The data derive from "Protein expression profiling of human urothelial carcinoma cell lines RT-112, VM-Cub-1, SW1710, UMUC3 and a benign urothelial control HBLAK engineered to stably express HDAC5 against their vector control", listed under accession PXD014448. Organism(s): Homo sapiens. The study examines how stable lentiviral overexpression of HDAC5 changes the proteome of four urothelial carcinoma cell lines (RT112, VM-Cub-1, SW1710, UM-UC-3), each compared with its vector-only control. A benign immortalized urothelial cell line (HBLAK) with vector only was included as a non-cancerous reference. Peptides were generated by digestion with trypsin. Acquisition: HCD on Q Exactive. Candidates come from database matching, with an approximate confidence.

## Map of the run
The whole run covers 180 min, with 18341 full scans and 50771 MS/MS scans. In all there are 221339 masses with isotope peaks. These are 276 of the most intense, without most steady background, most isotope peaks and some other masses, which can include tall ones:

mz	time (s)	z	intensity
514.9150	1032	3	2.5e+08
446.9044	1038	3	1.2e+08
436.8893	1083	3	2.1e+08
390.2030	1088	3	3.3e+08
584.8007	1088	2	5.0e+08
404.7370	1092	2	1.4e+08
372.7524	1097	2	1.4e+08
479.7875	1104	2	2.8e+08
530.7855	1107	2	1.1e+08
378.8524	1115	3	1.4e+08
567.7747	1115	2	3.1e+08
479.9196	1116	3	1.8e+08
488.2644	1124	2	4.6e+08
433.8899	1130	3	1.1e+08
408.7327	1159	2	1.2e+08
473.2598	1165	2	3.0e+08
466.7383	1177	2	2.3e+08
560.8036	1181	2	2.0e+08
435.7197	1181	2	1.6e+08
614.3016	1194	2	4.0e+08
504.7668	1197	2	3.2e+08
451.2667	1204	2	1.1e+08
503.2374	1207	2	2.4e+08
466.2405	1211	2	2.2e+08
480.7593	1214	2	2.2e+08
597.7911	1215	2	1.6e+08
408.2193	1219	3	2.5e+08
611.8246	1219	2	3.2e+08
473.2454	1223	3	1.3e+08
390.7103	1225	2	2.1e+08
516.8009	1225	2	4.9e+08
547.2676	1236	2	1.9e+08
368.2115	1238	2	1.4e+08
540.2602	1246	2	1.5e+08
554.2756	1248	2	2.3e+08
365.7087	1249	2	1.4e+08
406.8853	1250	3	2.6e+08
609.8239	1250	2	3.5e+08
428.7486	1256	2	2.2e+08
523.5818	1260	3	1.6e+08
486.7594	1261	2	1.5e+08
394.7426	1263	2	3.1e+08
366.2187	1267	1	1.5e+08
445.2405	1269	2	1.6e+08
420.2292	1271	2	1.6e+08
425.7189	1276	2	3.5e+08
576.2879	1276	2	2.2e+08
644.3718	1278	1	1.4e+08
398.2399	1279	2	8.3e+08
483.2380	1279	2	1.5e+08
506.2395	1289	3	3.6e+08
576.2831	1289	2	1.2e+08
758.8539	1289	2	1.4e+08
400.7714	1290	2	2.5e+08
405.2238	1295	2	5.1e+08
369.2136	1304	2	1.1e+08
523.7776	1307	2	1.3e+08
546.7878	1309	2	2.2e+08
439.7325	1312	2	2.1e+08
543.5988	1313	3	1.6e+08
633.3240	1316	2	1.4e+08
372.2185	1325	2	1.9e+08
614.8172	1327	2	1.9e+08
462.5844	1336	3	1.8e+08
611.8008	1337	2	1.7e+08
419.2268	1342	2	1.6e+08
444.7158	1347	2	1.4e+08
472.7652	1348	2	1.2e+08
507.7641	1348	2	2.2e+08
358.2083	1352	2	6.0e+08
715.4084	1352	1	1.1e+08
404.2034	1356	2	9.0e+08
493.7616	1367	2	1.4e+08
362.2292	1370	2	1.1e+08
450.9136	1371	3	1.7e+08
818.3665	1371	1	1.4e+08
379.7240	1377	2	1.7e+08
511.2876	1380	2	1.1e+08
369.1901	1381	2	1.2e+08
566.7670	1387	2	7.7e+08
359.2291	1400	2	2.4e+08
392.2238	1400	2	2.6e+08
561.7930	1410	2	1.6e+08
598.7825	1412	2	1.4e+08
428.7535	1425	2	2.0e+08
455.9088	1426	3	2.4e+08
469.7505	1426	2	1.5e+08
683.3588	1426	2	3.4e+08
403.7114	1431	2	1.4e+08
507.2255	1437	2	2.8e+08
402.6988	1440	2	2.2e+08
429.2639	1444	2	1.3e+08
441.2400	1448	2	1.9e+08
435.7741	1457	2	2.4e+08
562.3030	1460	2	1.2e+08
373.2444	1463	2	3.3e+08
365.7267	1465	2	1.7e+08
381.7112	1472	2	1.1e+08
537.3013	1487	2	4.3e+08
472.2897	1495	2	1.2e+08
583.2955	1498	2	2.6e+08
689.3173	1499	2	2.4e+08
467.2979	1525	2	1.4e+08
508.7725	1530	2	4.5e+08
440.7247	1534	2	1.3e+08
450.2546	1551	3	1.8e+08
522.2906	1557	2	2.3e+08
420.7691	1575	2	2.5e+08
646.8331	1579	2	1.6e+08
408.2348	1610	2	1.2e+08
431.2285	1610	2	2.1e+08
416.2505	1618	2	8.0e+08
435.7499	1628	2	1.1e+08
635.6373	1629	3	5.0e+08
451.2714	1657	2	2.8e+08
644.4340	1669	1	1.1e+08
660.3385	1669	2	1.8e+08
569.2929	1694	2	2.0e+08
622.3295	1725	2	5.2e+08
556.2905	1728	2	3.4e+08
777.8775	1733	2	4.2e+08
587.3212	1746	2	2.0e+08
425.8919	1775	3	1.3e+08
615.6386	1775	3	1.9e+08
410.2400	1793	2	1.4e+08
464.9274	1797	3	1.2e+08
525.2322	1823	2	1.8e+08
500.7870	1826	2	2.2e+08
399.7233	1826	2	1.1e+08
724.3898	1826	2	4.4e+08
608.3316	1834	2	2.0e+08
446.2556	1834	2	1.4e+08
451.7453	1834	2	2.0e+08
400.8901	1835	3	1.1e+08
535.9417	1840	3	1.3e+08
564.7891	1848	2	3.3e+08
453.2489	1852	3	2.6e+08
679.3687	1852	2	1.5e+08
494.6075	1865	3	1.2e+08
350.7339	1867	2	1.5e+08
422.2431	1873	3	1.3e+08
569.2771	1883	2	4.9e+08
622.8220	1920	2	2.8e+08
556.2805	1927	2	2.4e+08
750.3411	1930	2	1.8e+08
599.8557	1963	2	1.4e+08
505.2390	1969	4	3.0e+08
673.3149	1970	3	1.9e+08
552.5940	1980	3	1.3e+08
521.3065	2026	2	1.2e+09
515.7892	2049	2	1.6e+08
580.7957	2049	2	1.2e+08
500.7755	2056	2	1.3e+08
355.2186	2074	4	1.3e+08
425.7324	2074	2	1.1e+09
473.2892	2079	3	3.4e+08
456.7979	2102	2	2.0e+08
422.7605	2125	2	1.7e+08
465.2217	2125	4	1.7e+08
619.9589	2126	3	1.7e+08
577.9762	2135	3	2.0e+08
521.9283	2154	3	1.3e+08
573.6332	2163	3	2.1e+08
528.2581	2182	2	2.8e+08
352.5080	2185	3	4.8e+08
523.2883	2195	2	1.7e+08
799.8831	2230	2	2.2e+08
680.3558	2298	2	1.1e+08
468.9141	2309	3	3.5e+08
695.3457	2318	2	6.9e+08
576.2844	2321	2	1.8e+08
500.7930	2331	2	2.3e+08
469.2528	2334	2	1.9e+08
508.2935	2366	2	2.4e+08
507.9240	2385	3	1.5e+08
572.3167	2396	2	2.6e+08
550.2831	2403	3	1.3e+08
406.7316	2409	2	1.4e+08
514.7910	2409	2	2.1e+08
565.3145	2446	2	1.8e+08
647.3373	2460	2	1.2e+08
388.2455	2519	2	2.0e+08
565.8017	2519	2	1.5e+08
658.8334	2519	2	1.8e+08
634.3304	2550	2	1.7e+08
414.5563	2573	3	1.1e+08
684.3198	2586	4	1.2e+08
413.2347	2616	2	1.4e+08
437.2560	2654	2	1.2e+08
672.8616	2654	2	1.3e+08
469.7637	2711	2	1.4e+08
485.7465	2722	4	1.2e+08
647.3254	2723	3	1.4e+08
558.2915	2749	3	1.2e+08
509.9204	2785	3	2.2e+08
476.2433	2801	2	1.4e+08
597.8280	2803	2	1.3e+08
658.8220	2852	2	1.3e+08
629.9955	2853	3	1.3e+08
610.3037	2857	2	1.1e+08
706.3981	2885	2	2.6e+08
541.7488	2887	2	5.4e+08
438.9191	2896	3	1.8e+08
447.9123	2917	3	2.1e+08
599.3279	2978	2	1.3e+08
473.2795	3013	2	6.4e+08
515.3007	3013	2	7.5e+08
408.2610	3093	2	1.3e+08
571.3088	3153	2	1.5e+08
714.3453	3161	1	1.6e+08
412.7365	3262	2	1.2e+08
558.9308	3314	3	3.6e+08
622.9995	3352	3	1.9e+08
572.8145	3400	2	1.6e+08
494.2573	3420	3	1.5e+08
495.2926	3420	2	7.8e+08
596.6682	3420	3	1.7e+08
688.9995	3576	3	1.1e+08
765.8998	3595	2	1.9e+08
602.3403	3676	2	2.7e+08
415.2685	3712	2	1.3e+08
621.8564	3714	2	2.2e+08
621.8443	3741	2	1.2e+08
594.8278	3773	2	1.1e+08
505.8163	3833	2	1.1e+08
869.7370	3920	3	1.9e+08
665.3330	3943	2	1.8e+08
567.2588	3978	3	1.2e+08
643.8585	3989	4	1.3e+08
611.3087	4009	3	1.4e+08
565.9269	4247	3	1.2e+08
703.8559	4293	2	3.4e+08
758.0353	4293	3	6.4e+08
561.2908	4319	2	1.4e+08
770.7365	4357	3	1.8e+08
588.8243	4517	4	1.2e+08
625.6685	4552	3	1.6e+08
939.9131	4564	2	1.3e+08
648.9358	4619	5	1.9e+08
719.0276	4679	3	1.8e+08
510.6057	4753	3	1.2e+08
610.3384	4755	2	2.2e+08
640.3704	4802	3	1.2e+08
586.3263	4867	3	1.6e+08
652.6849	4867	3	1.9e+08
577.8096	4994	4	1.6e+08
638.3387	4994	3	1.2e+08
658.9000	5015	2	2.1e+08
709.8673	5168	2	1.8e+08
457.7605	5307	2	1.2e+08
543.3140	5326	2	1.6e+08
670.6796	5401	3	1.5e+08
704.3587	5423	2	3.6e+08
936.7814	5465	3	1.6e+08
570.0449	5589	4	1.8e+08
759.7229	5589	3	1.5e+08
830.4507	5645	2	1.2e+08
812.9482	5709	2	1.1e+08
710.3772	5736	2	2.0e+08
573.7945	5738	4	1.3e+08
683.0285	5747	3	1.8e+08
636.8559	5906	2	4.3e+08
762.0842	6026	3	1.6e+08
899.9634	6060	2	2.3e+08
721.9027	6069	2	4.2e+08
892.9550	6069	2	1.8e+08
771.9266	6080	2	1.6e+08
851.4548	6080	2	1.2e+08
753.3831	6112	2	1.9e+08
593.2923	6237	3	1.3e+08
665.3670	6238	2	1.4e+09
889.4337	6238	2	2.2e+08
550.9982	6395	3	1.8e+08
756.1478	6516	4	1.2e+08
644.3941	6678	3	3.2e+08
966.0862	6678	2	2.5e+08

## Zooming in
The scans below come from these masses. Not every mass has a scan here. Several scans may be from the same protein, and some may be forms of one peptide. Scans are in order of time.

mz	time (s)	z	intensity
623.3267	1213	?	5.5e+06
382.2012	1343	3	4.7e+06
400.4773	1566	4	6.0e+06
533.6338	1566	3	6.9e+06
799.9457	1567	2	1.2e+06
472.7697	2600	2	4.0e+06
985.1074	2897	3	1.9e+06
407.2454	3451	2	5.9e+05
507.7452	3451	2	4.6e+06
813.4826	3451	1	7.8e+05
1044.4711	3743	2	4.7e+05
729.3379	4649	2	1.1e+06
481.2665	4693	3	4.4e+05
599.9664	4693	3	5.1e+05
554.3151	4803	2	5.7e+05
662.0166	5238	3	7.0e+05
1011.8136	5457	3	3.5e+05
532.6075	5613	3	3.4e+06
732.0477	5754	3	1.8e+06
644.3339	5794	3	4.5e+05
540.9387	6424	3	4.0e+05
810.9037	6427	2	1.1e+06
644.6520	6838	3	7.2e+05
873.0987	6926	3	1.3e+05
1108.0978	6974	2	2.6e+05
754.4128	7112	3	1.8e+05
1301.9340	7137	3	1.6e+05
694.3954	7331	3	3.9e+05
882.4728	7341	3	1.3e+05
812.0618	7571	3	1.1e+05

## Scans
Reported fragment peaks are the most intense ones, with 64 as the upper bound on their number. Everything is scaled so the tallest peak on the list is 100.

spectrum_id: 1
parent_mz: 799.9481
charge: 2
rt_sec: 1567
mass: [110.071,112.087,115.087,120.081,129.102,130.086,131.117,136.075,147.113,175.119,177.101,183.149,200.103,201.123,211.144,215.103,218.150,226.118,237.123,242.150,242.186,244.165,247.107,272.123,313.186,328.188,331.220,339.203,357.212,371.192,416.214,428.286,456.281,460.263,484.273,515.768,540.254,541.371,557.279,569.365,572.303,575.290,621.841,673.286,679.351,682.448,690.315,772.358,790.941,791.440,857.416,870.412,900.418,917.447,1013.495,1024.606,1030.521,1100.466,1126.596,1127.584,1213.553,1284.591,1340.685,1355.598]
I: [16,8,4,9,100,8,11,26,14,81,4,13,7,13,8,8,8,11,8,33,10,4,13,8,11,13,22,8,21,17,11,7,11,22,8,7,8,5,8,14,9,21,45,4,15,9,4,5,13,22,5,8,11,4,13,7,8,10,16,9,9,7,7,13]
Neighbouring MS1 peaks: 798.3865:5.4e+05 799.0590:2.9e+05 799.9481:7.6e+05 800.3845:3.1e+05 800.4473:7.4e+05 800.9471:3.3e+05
Leading candidate: LKDVLLQVDDERR (0.99)
Labelled peaks: 175.119 (y1 +R); 331.220 (y2 +R); 460.263 (y3 +E); 575.290 (y4 +D); 690.315 (y5 +D); 917.447 (y7 +QV); 1030.521 (y8 +L); 515.768 (y8^2); 572.303 (y9^2 +L); 621.841 (y10^2 +V); 679.351 (y11^2 +D); 242.186 (b2 +LK); 357.212 (b3 +D); 456.281 (b4 +V); 569.365 (b5 +L); 682.448 (b6 +L); 1024.606 (b9 +QVD); 557.279 (y4-H2O); 673.286 (y5-NH3); 772.358 (y6-NH3); 900.418 (y7-NH3); 1013.495 (y8-NH3); 1126.596 (y9-NH3); 1340.685 (y11-NH3); 339.203 (b3-H2O); 428.286 (a4); 541.371 (a5); 790.941 (p-H2O^2); 791.440 (p-NH3^2); 215.103 (int. DV); 242.150 (int. LQ); 328.188 (int. DVL); 112.087 (imm. R-NH3)

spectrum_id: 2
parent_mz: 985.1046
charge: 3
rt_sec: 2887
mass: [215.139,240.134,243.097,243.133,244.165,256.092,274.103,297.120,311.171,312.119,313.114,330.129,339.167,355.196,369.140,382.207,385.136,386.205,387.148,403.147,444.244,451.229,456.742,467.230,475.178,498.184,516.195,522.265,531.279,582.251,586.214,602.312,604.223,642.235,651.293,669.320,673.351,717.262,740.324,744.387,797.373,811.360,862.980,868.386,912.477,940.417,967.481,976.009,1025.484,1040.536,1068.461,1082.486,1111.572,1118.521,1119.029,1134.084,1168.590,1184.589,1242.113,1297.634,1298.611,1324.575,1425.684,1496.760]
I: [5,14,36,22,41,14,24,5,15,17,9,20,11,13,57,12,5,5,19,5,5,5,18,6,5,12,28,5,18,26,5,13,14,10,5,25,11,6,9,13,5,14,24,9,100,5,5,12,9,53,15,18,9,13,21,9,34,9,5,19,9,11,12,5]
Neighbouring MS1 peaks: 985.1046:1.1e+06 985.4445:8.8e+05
Leading candidate: (carb)-AESGESGGPPGSQDSAAGAEGAGAPAAAASAEPK (0.35); anything else (0.65)
Labelled peaks: 244.165 (y2 +PK); 444.244 (y4 +AE); 531.279 (y5 +S); 602.312 (y6 +A); 673.351 (y7 +A); 744.387 (y8 +A); 912.477 (y10 +PA); 456.742 (y10^2); 1040.536 (y12 +GA); 1111.572 (y13 +A); 1168.590 (y14 +G); 1297.634 (y15 +E); 1425.684 (y17 +GA); 1118.521 (y26^2); 604.223 (b6); 355.196 (y3-H2O); 313.114 (b3-H2O); 586.214 (b6-H2O); 240.134 (int. APA); 256.092 (int. ESG-H2O); 274.103 (int. ESG); 311.171 (int. APAA); 339.167 (int. PPGS); 382.207 (int. PAAAA); 403.147 (int. ESGE); 582.251 (int. PPGSQD); 1119.029 (y26^2 M+1)

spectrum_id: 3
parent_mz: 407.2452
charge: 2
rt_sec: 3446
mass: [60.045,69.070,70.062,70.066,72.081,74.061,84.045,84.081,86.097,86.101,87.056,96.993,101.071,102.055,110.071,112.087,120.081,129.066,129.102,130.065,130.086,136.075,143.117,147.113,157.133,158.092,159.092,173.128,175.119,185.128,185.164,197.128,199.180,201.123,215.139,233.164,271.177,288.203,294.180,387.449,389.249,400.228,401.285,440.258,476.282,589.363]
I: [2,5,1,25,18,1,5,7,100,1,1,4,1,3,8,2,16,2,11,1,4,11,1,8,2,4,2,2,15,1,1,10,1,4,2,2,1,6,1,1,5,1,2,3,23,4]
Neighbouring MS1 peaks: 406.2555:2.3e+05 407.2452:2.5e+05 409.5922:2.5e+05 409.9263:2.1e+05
Leading candidate: (pyro)-QIISTIR (0.99)
Labelled peaks: 175.119 (y1 +R); 288.203 (y2 +I); 389.249 (y3 +T); 476.282 (y4 +S); 589.363 (y5 +I); 158.092 (y1-NH3); 271.177 (y2-NH3); 84.045 (a1); 197.128 (a2); 173.128 (int. IS-CO); 201.123 (int. IS); 215.139 (int. TI); 60.045 (imm. S); 74.061 (imm. T); 86.097 (imm. L/I); 101.071 (imm. Q); 112.087 (imm. R-NH3)

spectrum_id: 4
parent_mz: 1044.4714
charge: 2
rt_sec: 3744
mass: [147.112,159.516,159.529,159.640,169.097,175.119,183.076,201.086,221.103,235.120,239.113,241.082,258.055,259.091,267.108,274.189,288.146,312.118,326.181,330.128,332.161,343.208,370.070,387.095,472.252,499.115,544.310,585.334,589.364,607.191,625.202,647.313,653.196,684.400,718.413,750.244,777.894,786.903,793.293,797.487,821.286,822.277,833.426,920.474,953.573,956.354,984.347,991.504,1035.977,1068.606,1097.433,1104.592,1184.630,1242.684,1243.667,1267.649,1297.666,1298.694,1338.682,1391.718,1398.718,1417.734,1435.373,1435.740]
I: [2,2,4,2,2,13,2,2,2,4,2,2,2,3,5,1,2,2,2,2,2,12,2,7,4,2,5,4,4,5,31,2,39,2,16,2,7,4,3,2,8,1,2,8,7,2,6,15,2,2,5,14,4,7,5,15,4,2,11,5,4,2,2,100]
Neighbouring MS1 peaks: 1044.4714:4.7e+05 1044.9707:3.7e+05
Leading candidate: C(cam)N(-nh3)EEHPAYLASDEITTVR (0.75); anything else (0.25)
Labelled peaks: 175.119 (y1 +R); 274.189 (y2 +V); 589.364 (y5 +ITT); 718.413 (y6 +E); 833.426 (y7 +D); 920.474 (y8 +S); 991.504 (y9 +A); 1104.592 (y10 +L); 1267.649 (y11 +Y); 1338.682 (y12 +A); 1435.740 (y13 +P); 786.903 (y14^2 +H); 258.055 (b2 +C(cam)N(-nh3)); 387.095 (b3 +E); 653.196 (b5 +EH); 750.244 (b6 +P); 821.286 (b7 +A); 984.347 (b8 +Y); 1097.433 (b9 +L); 1417.734 (y13-H2O); 777.894 (y14-H2O^2); 370.070 (b3-NH3); 499.115 (b4-NH3); 625.202 (a5); 793.293 (a7); 956.354 (a8); 169.097 (int. PA); 235.120 (int. HP); 239.113 (int. EH-CO); 241.082 (int. EE-H2O); 259.091 (int. EE); 267.108 (int. EH); 332.161 (int. PAY)

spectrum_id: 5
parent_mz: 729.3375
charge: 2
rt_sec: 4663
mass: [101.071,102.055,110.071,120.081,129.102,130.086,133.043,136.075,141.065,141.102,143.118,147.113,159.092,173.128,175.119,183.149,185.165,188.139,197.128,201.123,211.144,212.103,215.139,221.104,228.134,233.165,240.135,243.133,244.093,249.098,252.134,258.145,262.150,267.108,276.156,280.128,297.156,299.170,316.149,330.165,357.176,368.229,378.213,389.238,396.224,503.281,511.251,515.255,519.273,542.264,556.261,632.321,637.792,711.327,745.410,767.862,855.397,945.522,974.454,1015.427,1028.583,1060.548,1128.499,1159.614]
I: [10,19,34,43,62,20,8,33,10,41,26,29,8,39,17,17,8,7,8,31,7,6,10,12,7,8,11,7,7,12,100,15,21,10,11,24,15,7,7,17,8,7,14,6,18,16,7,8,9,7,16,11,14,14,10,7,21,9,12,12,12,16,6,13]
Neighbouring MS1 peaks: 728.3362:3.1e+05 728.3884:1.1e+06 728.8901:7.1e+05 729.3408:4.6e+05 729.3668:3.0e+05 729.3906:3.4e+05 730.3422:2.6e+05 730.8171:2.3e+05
Leading candidate: TVEIC(cam)PFSFDSR (0.99)
Labelled peaks: 175.119 (y1 +R); 262.150 (y2 +S); 855.397 (y7); 1015.427 (y8 +C(cam)); 201.123 (b2 +TV); 330.165 (b3 +E); 173.128 (a2); 102.055 (imm. E); 120.081 (imm. F); 133.043 (imm. C(cam))

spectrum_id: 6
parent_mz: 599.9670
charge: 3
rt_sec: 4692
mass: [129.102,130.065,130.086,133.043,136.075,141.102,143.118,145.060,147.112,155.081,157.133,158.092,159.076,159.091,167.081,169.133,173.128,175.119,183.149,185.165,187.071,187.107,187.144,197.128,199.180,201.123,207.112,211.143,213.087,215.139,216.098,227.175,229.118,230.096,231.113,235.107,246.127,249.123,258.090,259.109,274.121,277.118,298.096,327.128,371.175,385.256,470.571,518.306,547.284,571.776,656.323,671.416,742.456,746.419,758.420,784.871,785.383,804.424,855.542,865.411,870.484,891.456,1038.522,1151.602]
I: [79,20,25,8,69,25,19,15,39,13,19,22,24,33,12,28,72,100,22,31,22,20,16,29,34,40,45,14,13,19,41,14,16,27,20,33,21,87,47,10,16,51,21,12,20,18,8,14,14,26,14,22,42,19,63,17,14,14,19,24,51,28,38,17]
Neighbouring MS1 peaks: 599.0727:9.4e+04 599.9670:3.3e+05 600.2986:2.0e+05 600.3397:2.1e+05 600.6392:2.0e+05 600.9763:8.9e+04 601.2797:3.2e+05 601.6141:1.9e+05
Leading candidate: EFIPC(cam)IFSSGIKEDR (0.99)
Labelled peaks: 175.119 (y1 +R); 547.284 (y4 +KED); 804.424 (y7 +SGI); 891.456 (y8 +S); 1038.522 (y9 +F); 1151.602 (y10 +I); 656.323 (y11^2 +C(cam)); 277.118 (b2 +EF); 158.092 (y1-NH3); 259.109 (b2-H2O); 249.123 (a2); 371.175 (int. IPC(cam)); 133.043 (imm. C(cam))

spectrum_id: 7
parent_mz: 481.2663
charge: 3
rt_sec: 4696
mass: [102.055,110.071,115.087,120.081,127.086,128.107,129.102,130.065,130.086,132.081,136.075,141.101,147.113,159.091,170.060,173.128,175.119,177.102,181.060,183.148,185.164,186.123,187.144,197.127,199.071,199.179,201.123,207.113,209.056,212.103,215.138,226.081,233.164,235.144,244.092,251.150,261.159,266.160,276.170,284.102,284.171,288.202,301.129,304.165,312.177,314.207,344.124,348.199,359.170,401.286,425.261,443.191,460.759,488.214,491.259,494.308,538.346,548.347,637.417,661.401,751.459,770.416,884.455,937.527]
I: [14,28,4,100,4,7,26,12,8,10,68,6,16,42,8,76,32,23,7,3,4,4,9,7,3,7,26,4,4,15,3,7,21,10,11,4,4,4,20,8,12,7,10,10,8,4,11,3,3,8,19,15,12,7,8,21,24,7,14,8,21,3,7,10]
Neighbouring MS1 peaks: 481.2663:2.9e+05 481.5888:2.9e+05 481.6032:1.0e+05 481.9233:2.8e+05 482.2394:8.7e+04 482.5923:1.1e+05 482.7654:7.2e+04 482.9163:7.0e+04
Leading candidate: SLIFPNFEPLHK (0.99)
Labelled peaks: 147.113 (y1 +K); 284.171 (y2 +H); 494.308 (y4 +PL); 312.177 (y5^2 +E); 770.416 (y6 +F); 884.455 (y7 +N); 491.259 (y8^2 +P); 201.123 (b2 +SL); 314.207 (b3 +I); 129.102 (y1-H2O); 130.086 (y1-NH3); 266.160 (y2-H2O); 173.128 (a2); 348.199 (int. PLH); 359.170 (int. FPN); 488.214 (int. PNFE); 102.055 (imm. E); 110.071 (imm. H); 120.081 (imm. F)

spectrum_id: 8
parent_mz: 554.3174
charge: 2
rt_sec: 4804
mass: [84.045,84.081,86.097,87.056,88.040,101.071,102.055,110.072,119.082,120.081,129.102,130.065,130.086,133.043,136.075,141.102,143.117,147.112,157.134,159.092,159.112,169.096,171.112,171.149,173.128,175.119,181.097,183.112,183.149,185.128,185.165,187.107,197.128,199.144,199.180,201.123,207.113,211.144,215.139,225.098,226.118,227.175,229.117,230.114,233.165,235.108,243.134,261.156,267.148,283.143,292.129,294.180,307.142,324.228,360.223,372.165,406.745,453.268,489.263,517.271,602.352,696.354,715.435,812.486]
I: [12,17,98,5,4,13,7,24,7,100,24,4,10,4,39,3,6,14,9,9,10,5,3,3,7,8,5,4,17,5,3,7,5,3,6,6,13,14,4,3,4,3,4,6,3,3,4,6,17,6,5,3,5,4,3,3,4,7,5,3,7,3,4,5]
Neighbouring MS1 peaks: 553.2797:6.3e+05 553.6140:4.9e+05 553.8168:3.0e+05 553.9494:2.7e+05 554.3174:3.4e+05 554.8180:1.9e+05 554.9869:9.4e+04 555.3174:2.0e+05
Leading candidate: FFPLIEVNK via the M+1 peak (0.90)
Labelled peaks: 147.112 (y1 +K); 261.156 (y2 +N); 360.223 (y3 +V); 489.263 (y4 +E); 602.352 (y5 +I); 715.435 (y6 +L); 812.486 (y7 +P); 406.745 (y7^2); 129.102 (y1-H2O); 130.086 (y1-NH3); 267.148 (a2); 183.149 (int. PL-CO); 199.180 (int. LI-CO); 201.123 (int. EV-CO); 211.144 (int. PL); 215.139 (int. IE-CO); 227.175 (int. LI); 229.117 (int. EV); 243.134 (int. IE); 324.228 (int. PLI); 453.268 (int. PLIE); 84.045 (imm. E-H2O); 84.081 (imm. K-NH3); 86.097 (imm. L/I); 87.056 (imm. N); 102.055 (imm. E); 120.081 (imm. F)

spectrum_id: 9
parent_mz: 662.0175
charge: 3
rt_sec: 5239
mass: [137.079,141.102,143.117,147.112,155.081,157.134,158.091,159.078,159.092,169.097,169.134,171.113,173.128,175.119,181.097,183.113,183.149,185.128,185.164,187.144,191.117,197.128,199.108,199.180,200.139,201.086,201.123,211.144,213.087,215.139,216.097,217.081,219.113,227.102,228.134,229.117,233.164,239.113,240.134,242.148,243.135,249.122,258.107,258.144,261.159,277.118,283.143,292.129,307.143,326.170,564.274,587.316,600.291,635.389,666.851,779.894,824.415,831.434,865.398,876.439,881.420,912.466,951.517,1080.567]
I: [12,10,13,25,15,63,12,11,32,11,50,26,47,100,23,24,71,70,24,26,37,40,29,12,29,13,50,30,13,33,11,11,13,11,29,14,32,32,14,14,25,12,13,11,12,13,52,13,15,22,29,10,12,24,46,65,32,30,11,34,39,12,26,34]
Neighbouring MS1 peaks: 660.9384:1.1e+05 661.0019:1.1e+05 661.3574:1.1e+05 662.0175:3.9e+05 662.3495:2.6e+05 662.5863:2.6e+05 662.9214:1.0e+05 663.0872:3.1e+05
Leading candidate: LALSDFEKENTTTIVFR (0.90)
Labelled peaks: 175.119 (y1 +R); 635.389 (y5); 951.517 (y8 +NTT); 1080.567 (y9 +E); 185.128 (b2 +LA); 158.091 (y1-NH3); 157.134 (a2)

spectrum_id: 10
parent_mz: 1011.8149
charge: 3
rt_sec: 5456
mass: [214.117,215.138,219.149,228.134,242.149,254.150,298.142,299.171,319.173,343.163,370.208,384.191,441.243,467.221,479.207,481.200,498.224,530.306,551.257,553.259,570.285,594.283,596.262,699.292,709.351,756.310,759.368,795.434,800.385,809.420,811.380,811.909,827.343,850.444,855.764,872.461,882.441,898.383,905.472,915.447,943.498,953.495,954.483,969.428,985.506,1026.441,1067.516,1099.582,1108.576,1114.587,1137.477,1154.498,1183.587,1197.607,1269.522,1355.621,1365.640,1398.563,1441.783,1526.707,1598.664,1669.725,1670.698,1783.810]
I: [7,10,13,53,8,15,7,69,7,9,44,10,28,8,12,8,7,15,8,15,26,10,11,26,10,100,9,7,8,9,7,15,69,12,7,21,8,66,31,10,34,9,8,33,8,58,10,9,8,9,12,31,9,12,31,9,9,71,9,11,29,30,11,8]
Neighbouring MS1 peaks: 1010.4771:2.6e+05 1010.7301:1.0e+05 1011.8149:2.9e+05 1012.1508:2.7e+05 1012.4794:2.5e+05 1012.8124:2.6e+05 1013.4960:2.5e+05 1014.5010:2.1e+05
Leading candidate: (cam)-GLAAAEPTANGGLALASIEDQGAAAGGYC(cam)GSR (0.75); anything else (0.25)
Labelled peaks: 319.173 (y3 +GSR); 479.207 (y4 +C(cam)); 699.292 (y6 +GY); 756.310 (y7 +G); 827.343 (y8 +A); 898.383 (y9 +A); 969.428 (y10 +A); 1026.441 (y11 +G); 1154.498 (y12 +Q); 1269.522 (y13 +D); 1398.563 (y14 +E); 1598.664 (y16 +SI); 1669.725 (y17 +A); 228.134 (b2 +(cam)-GL); 299.171 (b3 +A); 370.208 (b4 +A); 441.243 (b5 +A); 570.285 (b6 +E); 1067.516 (b12); 1137.477 (y12-NH3); 214.117 (int. AAA); 242.149 (int. GLA); 343.163 (int. AAAE)

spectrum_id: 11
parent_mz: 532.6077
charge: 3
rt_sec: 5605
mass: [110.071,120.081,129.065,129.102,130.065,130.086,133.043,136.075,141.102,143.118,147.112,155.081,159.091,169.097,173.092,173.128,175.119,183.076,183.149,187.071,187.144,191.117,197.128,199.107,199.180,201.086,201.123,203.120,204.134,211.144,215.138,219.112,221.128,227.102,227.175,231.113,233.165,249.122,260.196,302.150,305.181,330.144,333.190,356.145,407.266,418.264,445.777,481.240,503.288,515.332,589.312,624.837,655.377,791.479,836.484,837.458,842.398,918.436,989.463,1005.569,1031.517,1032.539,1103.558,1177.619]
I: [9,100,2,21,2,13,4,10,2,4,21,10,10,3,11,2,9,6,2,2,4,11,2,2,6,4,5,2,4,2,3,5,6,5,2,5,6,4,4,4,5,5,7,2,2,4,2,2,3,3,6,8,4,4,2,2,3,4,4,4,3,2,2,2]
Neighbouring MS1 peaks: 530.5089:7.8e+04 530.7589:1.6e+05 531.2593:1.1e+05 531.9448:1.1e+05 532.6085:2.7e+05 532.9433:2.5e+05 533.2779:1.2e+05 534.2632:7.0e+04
Leading candidate: EAFAGDDVIRDFLK (0.99)
Labelled peaks: 147.112 (y1 +K); 260.196 (y2 +L); 407.266 (y3 +F); 204.134 (y3^2); 791.479 (y6 +IRD); 445.777 (y7^2 +V); 1005.569 (y8 +D); 503.288 (y8^2); 1177.619 (y10 +GD); 589.312 (y10^2); 624.837 (y11^2 +A); 201.086 (b2 +EA); 129.102 (y1-H2O); 130.086 (y1-NH3); 1103.558 (y9-NH3); 183.076 (b2-H2O); 330.144 (b3-H2O); 173.092 (a2); 129.065 (int. AG); 191.117 (int. AF-CO); 219.112 (int. AF); 120.081 (imm. F)

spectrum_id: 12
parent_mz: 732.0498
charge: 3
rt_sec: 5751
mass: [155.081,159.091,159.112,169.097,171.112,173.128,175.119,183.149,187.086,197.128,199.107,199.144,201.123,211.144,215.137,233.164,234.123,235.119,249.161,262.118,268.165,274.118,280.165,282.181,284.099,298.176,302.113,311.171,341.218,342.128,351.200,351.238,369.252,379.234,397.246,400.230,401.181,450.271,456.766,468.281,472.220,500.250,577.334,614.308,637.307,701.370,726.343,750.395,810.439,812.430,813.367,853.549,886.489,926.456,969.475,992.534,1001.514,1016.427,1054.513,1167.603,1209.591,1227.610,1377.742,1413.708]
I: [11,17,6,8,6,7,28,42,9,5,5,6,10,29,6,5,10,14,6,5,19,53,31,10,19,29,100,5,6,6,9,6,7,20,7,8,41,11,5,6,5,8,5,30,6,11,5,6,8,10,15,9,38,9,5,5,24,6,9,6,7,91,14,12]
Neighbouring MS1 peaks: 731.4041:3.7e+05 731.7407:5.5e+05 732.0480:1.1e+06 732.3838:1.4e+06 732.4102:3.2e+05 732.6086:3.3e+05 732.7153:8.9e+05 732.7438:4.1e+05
Leading candidate: DWVVAPISVPEN(deam)GKGPFPQR (0.99)
Labelled peaks: 175.119 (y1 +R); 400.230 (y3 +PQ); 701.370 (y6 +GPF); 886.489 (y8 +GK); 1001.514 (y9 +N(deam)); 1227.610 (y11 +PE); 614.308 (y11^2); 1413.708 (y13 +SV); 812.430 (y15^2 +PI); 302.113 (b2 +DW); 401.181 (b3 +V); 500.250 (b4 +V); 1209.591 (y11-H2O); 284.099 (b2-H2O); 274.118 (a2); 155.081 (int. GP); 169.097 (int. AP); 171.112 (int. VA); 173.128 (int. IS-CO); 183.149 (int. PI-CO); 197.128 (int. VP); 199.144 (int. VV); 201.123 (int. IS); 211.144 (int. PI); 268.165 (int. VAP); 280.165 (int. PIS-H2O); 282.181 (int. API); 298.176 (int. PIS); 342.128 (int. PEN(deam)); 397.246 (int. PISV); 159.091 (imm. W)

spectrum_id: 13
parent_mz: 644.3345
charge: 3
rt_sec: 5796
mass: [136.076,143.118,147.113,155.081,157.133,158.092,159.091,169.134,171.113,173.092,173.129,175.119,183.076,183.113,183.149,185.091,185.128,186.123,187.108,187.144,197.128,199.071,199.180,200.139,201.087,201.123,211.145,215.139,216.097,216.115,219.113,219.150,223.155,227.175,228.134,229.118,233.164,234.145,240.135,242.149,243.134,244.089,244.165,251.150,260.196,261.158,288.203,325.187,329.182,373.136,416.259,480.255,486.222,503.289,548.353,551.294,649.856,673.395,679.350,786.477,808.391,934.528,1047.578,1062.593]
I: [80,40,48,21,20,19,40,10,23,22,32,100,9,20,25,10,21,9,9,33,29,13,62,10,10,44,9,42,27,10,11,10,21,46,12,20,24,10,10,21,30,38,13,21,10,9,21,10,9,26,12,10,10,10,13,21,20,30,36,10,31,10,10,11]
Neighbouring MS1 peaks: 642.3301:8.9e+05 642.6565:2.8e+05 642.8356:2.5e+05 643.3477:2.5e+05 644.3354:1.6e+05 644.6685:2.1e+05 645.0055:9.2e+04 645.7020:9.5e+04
Leading candidate: (cam)-GEELLSPLNLEQAAYAR (0.75); anything else (0.25)
Labelled peaks: 175.119 (y1 +R); 480.255 (y4 +AYA); 551.294 (y5 +A); 679.350 (y6 +Q); 808.391 (y7 +E); 244.089 (b2 +(cam)-GE); 373.136 (b3 +E); 486.222 (b4 +L); 158.092 (y1-NH3); 216.097 (a2); 325.187 (int. PLN); 136.076 (imm. Y)

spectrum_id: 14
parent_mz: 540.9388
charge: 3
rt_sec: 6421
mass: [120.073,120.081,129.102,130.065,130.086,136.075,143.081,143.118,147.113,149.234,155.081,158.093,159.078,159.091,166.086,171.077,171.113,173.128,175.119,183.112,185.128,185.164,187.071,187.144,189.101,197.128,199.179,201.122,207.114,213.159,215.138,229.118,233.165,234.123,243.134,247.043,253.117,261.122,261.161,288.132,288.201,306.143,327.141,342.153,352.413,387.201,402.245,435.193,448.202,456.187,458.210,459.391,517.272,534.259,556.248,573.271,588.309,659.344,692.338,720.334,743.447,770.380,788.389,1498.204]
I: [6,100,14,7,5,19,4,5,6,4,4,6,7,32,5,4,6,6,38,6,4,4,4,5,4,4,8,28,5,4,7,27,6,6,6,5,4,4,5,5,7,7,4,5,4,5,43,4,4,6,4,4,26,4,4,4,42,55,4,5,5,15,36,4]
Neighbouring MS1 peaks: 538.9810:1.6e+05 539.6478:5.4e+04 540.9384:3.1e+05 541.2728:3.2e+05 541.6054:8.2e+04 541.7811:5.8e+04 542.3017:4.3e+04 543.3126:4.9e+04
Leading candidate: VEWSAFLEAADNLR (0.99)
Labelled peaks: 175.119 (y1 +R); 288.201 (y2 +L); 402.245 (y3 +N); 517.272 (y4 +D); 588.309 (y5 +A); 659.344 (y6 +A); 788.389 (y7 +E); 229.118 (b2 +VE); 573.271 (b5 +WSA); 720.334 (b6 +F); 158.093 (y1-NH3); 770.380 (y7-H2O); 201.122 (a2); 387.201 (a3); 692.338 (a6); 143.081 (int. AA); 159.078 (int. SA); 187.071 (int. AD); 215.138 (int. LE-CO); 233.165 (int. FL-CO); 243.134 (int. LE); 261.161 (int. FL); 288.132 (int. SAF-H2O); 306.143 (int. SAF); 120.081 (imm. F); 159.091 (imm. W)

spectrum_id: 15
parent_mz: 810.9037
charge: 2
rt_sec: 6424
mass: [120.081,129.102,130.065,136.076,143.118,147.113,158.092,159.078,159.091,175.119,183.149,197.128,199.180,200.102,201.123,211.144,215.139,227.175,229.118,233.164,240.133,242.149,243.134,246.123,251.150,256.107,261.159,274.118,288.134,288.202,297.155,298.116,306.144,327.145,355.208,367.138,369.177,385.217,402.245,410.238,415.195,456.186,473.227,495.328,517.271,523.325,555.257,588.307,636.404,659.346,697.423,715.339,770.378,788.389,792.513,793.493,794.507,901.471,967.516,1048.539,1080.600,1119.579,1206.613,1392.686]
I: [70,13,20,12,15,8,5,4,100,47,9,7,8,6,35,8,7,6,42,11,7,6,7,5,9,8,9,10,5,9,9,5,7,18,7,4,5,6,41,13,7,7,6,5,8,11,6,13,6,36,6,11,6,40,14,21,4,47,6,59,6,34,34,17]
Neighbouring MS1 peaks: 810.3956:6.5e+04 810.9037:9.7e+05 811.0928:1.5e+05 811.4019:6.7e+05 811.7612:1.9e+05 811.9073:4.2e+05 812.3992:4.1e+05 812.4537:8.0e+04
Same neutral mass as scan 14, at another charge and at about the same time. The peaks in common include scan 14's b2, y1, y2, y3, y4, y5, y6 and y7.
Leading candidate: VEWSAFLEAADNLR (0.99)
Labelled peaks: 175.119 (y1 +R); 288.202 (y2 +L); 402.245 (y3 +N); 517.271 (y4 +D); 588.307 (y5 +A); 659.346 (y6 +A); 788.389 (y7 +E); 901.471 (y8 +L); 1048.539 (y9 +F); 1119.579 (y10 +A); 1206.613 (y11 +S); 1392.686 (y12 +W); 229.118 (b2 +VE); 415.195 (b3 +W); 158.092 (y1-NH3); 385.217 (y3-NH3); 770.378 (y7-H2O); 555.257 (b5-H2O); 201.123 (a2); 215.139 (int. LE-CO); 233.164 (int. FL-CO); 243.134 (int. LE); 246.123 (int. WS-CO); 256.107 (int. WS-H2O); 261.159 (int. FL); 274.118 (int. WS); 288.134 (int. SAF-H2O); 306.144 (int. SAF); 120.081 (imm. F); 159.091 (imm. W)

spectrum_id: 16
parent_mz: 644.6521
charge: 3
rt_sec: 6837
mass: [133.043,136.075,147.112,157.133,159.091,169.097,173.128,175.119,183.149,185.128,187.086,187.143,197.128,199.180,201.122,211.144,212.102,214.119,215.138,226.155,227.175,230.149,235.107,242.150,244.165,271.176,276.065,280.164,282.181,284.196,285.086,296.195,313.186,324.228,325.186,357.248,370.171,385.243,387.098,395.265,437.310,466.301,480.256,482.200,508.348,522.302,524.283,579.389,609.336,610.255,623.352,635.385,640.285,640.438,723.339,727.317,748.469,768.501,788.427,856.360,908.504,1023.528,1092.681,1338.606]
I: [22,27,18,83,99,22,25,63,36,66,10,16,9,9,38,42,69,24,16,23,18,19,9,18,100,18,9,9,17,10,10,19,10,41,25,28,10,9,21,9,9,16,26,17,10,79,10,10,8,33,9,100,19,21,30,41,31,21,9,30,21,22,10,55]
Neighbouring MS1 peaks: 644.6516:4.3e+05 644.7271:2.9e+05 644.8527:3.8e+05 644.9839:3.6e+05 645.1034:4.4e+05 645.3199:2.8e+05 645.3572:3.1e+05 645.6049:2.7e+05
Leading candidate: SEHQGALWDC(cam)LLSFIR (0.99)
Labelled peaks: 175.119 (y1 +R); 522.302 (y4 +SFI); 635.385 (y5 +L); 748.469 (y6 +L); 908.504 (y7 +C(cam)); 1023.528 (y8 +D); 482.200 (b4); 610.255 (b6 +GA); 723.339 (b7 +L); 271.176 (y2-NH3); 640.285 (b11-H2O^2); 242.150 (int. GAL); 133.043 (imm. C(cam)); 159.091 (imm. W)
Probable co-eluting peptide: VTIAQGGVLPNIQAVLLPK (3+), giving 147.112 (y1); 201.122 (b2); 244.165 (y2); 357.248 (y3); 385.243 (b4); 640.438 (y6); 768.501 (y7); 1092.681 (y10)

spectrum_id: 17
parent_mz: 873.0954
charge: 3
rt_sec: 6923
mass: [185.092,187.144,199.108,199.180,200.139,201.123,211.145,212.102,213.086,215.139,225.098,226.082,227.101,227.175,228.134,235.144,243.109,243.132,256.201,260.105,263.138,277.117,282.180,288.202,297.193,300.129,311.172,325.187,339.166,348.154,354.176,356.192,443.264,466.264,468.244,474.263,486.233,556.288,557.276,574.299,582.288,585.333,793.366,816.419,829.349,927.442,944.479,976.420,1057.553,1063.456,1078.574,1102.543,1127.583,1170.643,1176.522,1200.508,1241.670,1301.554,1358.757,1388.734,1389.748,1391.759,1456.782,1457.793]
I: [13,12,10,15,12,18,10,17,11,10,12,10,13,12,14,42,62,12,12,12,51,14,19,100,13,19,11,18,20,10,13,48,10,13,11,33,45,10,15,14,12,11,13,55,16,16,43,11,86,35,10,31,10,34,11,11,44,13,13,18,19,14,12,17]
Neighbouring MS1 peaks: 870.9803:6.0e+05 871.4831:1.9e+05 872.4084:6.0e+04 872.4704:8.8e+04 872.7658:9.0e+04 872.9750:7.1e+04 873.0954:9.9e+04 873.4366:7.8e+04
Leading candidate: NGQIDVPGGILFGATISFSC(cam)NTGYK via the M+1 peak (0.85); anything else (0.15)
Labelled peaks: 468.244 (y4); 582.288 (y5 +N); 829.349 (y7 +SC(cam)); 976.420 (y8 +F); 1063.456 (y9 +S); 1176.522 (y10 +I); 1102.543 (y21^2); 300.129 (b3 +NGQ)

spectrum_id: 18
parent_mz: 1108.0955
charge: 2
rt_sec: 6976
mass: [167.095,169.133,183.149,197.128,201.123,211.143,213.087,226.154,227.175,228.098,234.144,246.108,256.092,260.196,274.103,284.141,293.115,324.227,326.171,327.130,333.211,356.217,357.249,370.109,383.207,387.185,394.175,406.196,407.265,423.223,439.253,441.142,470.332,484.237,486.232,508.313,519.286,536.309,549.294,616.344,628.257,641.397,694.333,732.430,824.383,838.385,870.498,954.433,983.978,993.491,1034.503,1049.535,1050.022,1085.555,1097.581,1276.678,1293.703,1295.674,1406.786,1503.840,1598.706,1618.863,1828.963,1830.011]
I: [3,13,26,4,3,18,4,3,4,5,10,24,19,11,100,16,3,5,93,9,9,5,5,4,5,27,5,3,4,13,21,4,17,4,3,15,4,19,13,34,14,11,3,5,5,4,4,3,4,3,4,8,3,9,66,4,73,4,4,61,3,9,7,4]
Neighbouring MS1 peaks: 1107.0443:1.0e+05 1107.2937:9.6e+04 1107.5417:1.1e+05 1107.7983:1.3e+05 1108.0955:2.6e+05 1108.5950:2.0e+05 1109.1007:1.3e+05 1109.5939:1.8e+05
Leading candidate: (cam)-SELPLDPLPVPTEEGNPLLK (0.75); anything else (0.25)
Labelled peaks: 260.196 (y2 +LK); 470.332 (y4 +PL); 641.397 (y6 +GN); 1097.581 (y10); 549.294 (y10^2); 1293.703 (y12 +PV); 1406.786 (y13 +L); 1503.840 (y14 +P); 1618.863 (y15 +D); 274.103 (b2 +(cam)-SE); 387.185 (b3 +L); 484.237 (b4 +P); 1276.678 (y12-NH3); 256.092 (b2-H2O); 694.333 (b6-H2O); 246.108 (a2); 169.133 (int. PV-CO); 183.149 (int. LP-CO); 197.128 (int. PV); 211.143 (int. LP); 213.087 (int. DP); 227.175 (int. LL); 324.227 (int. LPL); 326.171 (int. PLD); 407.265 (int. PLPV); 423.223 (int. PLDP); 439.253 (int. LPLD); 536.309 (int. PLDPL); 628.257 (int. PTEEGN)

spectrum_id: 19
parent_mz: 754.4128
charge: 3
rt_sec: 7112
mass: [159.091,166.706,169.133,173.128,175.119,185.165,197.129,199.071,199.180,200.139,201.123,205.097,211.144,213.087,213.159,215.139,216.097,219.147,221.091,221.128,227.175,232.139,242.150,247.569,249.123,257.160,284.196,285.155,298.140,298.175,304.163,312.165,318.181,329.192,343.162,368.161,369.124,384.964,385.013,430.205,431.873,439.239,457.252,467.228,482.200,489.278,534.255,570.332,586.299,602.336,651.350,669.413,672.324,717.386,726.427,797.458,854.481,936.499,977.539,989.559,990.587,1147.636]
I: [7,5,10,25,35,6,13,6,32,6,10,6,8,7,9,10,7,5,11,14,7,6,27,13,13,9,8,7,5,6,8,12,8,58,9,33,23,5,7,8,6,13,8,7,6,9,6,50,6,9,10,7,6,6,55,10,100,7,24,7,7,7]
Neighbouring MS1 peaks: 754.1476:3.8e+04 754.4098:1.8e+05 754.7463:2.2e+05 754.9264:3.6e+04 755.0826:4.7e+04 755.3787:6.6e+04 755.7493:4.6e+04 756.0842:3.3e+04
Leading candidate: YGFVIAVTTIDNIGAGVIQPGR (0.99)
Labelled peaks: 175.119 (y1 +R); 232.139 (y2 +G); 329.192 (y3 +P); 457.252 (y4 +Q); 570.332 (y5 +I); 669.413 (y6 +V); 726.427 (y7 +G); 797.458 (y8 +A); 854.481 (y9 +G); 221.091 (b2 +YG); 368.161 (b3 +F); 467.228 (b4 +V); 651.350 (b6 +IA); 312.165 (y3-NH3); 439.239 (y4-H2O); 173.128 (int. VT-CO); 185.165 (int. VI-CO); 197.129 (int. TI-H2O); 201.123 (int. VT); 205.097 (int. GF); 213.159 (int. VI); 215.139 (int. TI); 242.150 (int. IQ); 284.196 (int. VIA); 285.155 (int. NIG); 304.163 (int. GFV); 343.162 (int. IDN)

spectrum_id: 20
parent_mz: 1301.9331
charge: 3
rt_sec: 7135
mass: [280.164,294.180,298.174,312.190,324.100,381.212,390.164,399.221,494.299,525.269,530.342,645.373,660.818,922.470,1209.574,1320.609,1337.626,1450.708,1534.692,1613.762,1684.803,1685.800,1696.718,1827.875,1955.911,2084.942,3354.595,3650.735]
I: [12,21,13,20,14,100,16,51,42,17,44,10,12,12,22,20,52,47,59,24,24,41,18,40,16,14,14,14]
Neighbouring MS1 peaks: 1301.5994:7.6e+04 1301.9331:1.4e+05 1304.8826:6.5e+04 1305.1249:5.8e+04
Leading candidate: SPLTIC(cam)YPEYAGSNTYEEAAAYIQC(cam)QFEDLNKR via the M+2 peak (0.60); SPLTIC(cam)YPEYAGSN(deam)TYEEAAAYIQC(cam)QFEDLNKR via the M+1 peak (0.30)
A deamidated peptide is hard to tell from a heavier isotope of the unmodified one.
Labelled peaks (top candidate): 530.342 (y4); 645.373 (y5 +D); 525.269 (y8^2 +QFE); 1209.574 (y9 +C(cam)); 1337.626 (y10 +Q); 1450.708 (y11 +I); 1613.762 (y12 +Y); 1684.803 (y13 +A); 1955.911 (y16 +EAA); 2084.942 (y17 +E); 298.174 (b3 +SPL); 399.221 (b4 +T); 1320.609 (y10-NH3); 280.164 (b3-H2O); 381.212 (b4-H2O); 494.299 (b5-H2O); 294.180 (int. PLT-H2O); 312.190 (int. PLT); 324.100 (int. C(cam)Y); 390.164 (int. YPE); 1685.800 (y13 M+1)

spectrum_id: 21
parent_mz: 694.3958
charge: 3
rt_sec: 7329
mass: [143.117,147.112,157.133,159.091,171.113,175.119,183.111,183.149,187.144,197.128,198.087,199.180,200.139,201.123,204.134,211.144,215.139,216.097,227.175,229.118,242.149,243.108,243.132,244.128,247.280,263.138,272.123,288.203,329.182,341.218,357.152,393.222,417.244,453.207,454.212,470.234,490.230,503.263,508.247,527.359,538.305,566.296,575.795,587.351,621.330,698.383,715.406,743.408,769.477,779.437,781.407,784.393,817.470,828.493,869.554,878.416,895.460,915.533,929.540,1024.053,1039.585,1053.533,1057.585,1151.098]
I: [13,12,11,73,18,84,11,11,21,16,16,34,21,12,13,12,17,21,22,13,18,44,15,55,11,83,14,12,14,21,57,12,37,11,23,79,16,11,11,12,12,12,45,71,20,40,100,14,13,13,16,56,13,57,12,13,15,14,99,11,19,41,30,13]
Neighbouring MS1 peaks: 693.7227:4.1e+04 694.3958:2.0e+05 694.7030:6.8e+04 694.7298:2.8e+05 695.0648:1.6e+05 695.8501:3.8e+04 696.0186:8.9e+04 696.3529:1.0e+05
Leading candidate: (cam)-GQNLLLTNLQTIQGILER (0.70); anything else (0.30)
Labelled peaks: 175.119 (y1 +R); 417.244 (y3 +LE); 587.351 (y5 +GI); 715.406 (y6 +Q); 828.493 (y7 +I); 929.540 (y8 +T); 243.108 (b2 +(cam)-GQ); 357.152 (b3 +N); 470.234 (b4 +L); 698.383 (y6-NH3); 1039.585 (y9-H2O); 453.207 (b4-NH3); 566.296 (b5-NH3); 779.437 (b7-H2O); 143.117 (int. GI-CO); 171.113 (int. GI); 187.144 (int. LT-CO); 197.128 (int. LT-H2O); 198.087 (int. TN-H2O); 199.180 (int. LL-CO); 215.139 (int. LT); 216.097 (int. TN); 227.175 (int. LL); 242.149 (int. LQ); 243.132 (int. LE); 329.182 (int. LTN); 341.218 (int. NLL)

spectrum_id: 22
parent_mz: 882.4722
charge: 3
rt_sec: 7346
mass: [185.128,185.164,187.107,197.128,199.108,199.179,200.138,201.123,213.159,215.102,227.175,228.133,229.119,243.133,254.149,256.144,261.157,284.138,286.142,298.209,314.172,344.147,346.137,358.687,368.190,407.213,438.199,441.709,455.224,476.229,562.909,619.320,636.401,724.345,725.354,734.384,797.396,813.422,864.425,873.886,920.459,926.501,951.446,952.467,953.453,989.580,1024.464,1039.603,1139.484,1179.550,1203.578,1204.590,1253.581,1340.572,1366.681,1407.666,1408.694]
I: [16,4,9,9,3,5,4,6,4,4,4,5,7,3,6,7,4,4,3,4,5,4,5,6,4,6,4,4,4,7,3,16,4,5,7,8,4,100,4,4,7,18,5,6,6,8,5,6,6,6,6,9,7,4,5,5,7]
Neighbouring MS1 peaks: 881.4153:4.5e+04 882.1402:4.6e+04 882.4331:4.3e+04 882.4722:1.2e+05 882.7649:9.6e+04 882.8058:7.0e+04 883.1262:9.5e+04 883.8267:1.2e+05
Leading candidate: QAPASPQEAALDLDVVLIPPPEAFR via the M+1 peak (0.90)
Labelled peaks: 619.320 (y5); 358.687 (y6^2 +P); 813.422 (y7 +P); 407.213 (y7^2); 926.501 (y8 +I); 368.190 (b4); 455.224 (b5 +S); 951.446 (b10); 1179.550 (b12 +LD); 1407.666 (b14 +LD); 438.199 (b5-NH3); 185.128 (int. AL); 185.164 (int. VL-CO); 187.107 (int. DV-CO); 199.179 (int. LI-CO); 213.159 (int. VL); 215.102 (int. DV); 227.175 (int. LI)

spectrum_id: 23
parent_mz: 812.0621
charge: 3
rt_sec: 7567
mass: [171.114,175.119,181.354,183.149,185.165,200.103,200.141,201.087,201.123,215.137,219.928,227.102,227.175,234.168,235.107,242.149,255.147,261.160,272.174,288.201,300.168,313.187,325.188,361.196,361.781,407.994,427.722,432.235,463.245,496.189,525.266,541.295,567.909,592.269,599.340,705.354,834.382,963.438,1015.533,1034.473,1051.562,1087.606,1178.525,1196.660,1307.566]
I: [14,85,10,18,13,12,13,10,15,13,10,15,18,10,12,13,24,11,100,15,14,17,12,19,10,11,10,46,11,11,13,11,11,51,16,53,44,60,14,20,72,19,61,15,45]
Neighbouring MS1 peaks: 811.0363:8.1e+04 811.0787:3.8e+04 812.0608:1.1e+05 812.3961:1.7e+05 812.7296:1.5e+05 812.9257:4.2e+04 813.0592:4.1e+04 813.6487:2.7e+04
Leading candidate: WIVADSISAALEGSAEELC(cam)AWR (0.99)
Labelled peaks: 175.119 (y1 +R); 361.196 (y2 +W); 432.235 (y3 +A); 592.269 (y4 +C(cam)); 705.354 (y5 +L); 834.382 (y6 +E); 963.438 (y7 +E); 1034.473 (y8 +A); 1178.525 (y10 +GS); 1307.566 (y11 +E); 300.168 (b2 +WI); 272.174 (a2); 171.114 (int. VA); 201.087 (int. AE); 201.123 (int. SI)

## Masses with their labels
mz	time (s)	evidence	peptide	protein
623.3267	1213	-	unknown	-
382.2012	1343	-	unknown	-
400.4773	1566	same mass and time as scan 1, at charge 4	LKDVLLQVDDERR	MYH9
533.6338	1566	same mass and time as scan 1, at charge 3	LKDVLLQVDDERR	MYH9
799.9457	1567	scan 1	LKDVLLQVDDERR	MYH9
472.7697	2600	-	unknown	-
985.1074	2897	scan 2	(carb)-AESGESGGPPGSQDSAAGAEGAGAPAAAASAEPK (only a guess)	UBQLN1, if the peptide is right
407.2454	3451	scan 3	(pyro)-QIISTIR	FDFT1
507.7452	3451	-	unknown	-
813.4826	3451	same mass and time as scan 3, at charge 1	(pyro)-QIISTIR	FDFT1
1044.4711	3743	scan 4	C(cam)N(-nh3)EEHPAYLASDEITTVR (uncertain)	OPA1, if the peptide is right
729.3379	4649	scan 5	TVEIC(cam)PFSFDSR	TPX2
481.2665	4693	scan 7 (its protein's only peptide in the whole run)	SLIFPNFEPLHK	FARP1 (rests on one peptide)
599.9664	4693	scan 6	EFIPC(cam)IFSSGIKEDR	URB1
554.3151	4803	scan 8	FFPLIEVNK via the M+1 peak	RPA1
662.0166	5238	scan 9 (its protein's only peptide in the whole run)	LALSDFEKENTTTIVFR	KNTC1 (rests on one peptide)
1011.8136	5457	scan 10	(cam)-GLAAAEPTANGGLALASIEDQGAAAGGYC(cam)GSR (uncertain)	SLC1A5, if the peptide is right
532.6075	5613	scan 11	EAFAGDDVIRDFLK	UTP14A (or a close relative)
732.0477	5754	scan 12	DWVVAPISVPEN(deam)GKGPFPQR	CDH3
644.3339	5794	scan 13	(cam)-GEELLSPLNLEQAAYAR (uncertain)	MYO1C, if the peptide is right
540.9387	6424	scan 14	VEWSAFLEAADNLR	TRMT112
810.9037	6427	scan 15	VEWSAFLEAADNLR	TRMT112
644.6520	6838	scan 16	SEHQGALWDC(cam)LLSFIR	INTS1
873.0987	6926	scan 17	NGQIDVPGGILFGATISFSC(cam)NTGYK via the M+1 peak	CD55
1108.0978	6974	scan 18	(cam)-SELPLDPLPVPTEEGNPLLK (uncertain)	SLC1A5, if the peptide is right
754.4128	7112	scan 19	YGFVIAVTTIDNIGAGVIQPGR	POLR2G
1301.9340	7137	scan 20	SPLTIC(cam)YPEYAGSNTYEEAAAYIQC(cam)QFEDLNKR via the M+2 peak (uncertain)	GNAI1
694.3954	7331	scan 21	(cam)-GQNLLLTNLQTIQGILER (uncertain)	TPR, if the peptide is right
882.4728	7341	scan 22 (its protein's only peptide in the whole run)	QAPASPQEAALDLDVVLIPPPEAFR via the M+1 peak	SARG (rests on one peptide)
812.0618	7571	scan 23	WIVADSISAALEGSAEELC(cam)AWR	URB1

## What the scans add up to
- Scans 6 and 23: 2 peptides of Nucleolar pre-ribosomal-associated protein 1 (URB1, O60287). These scans cover residues 222-236 and 1358-1379 of its 2271 residues.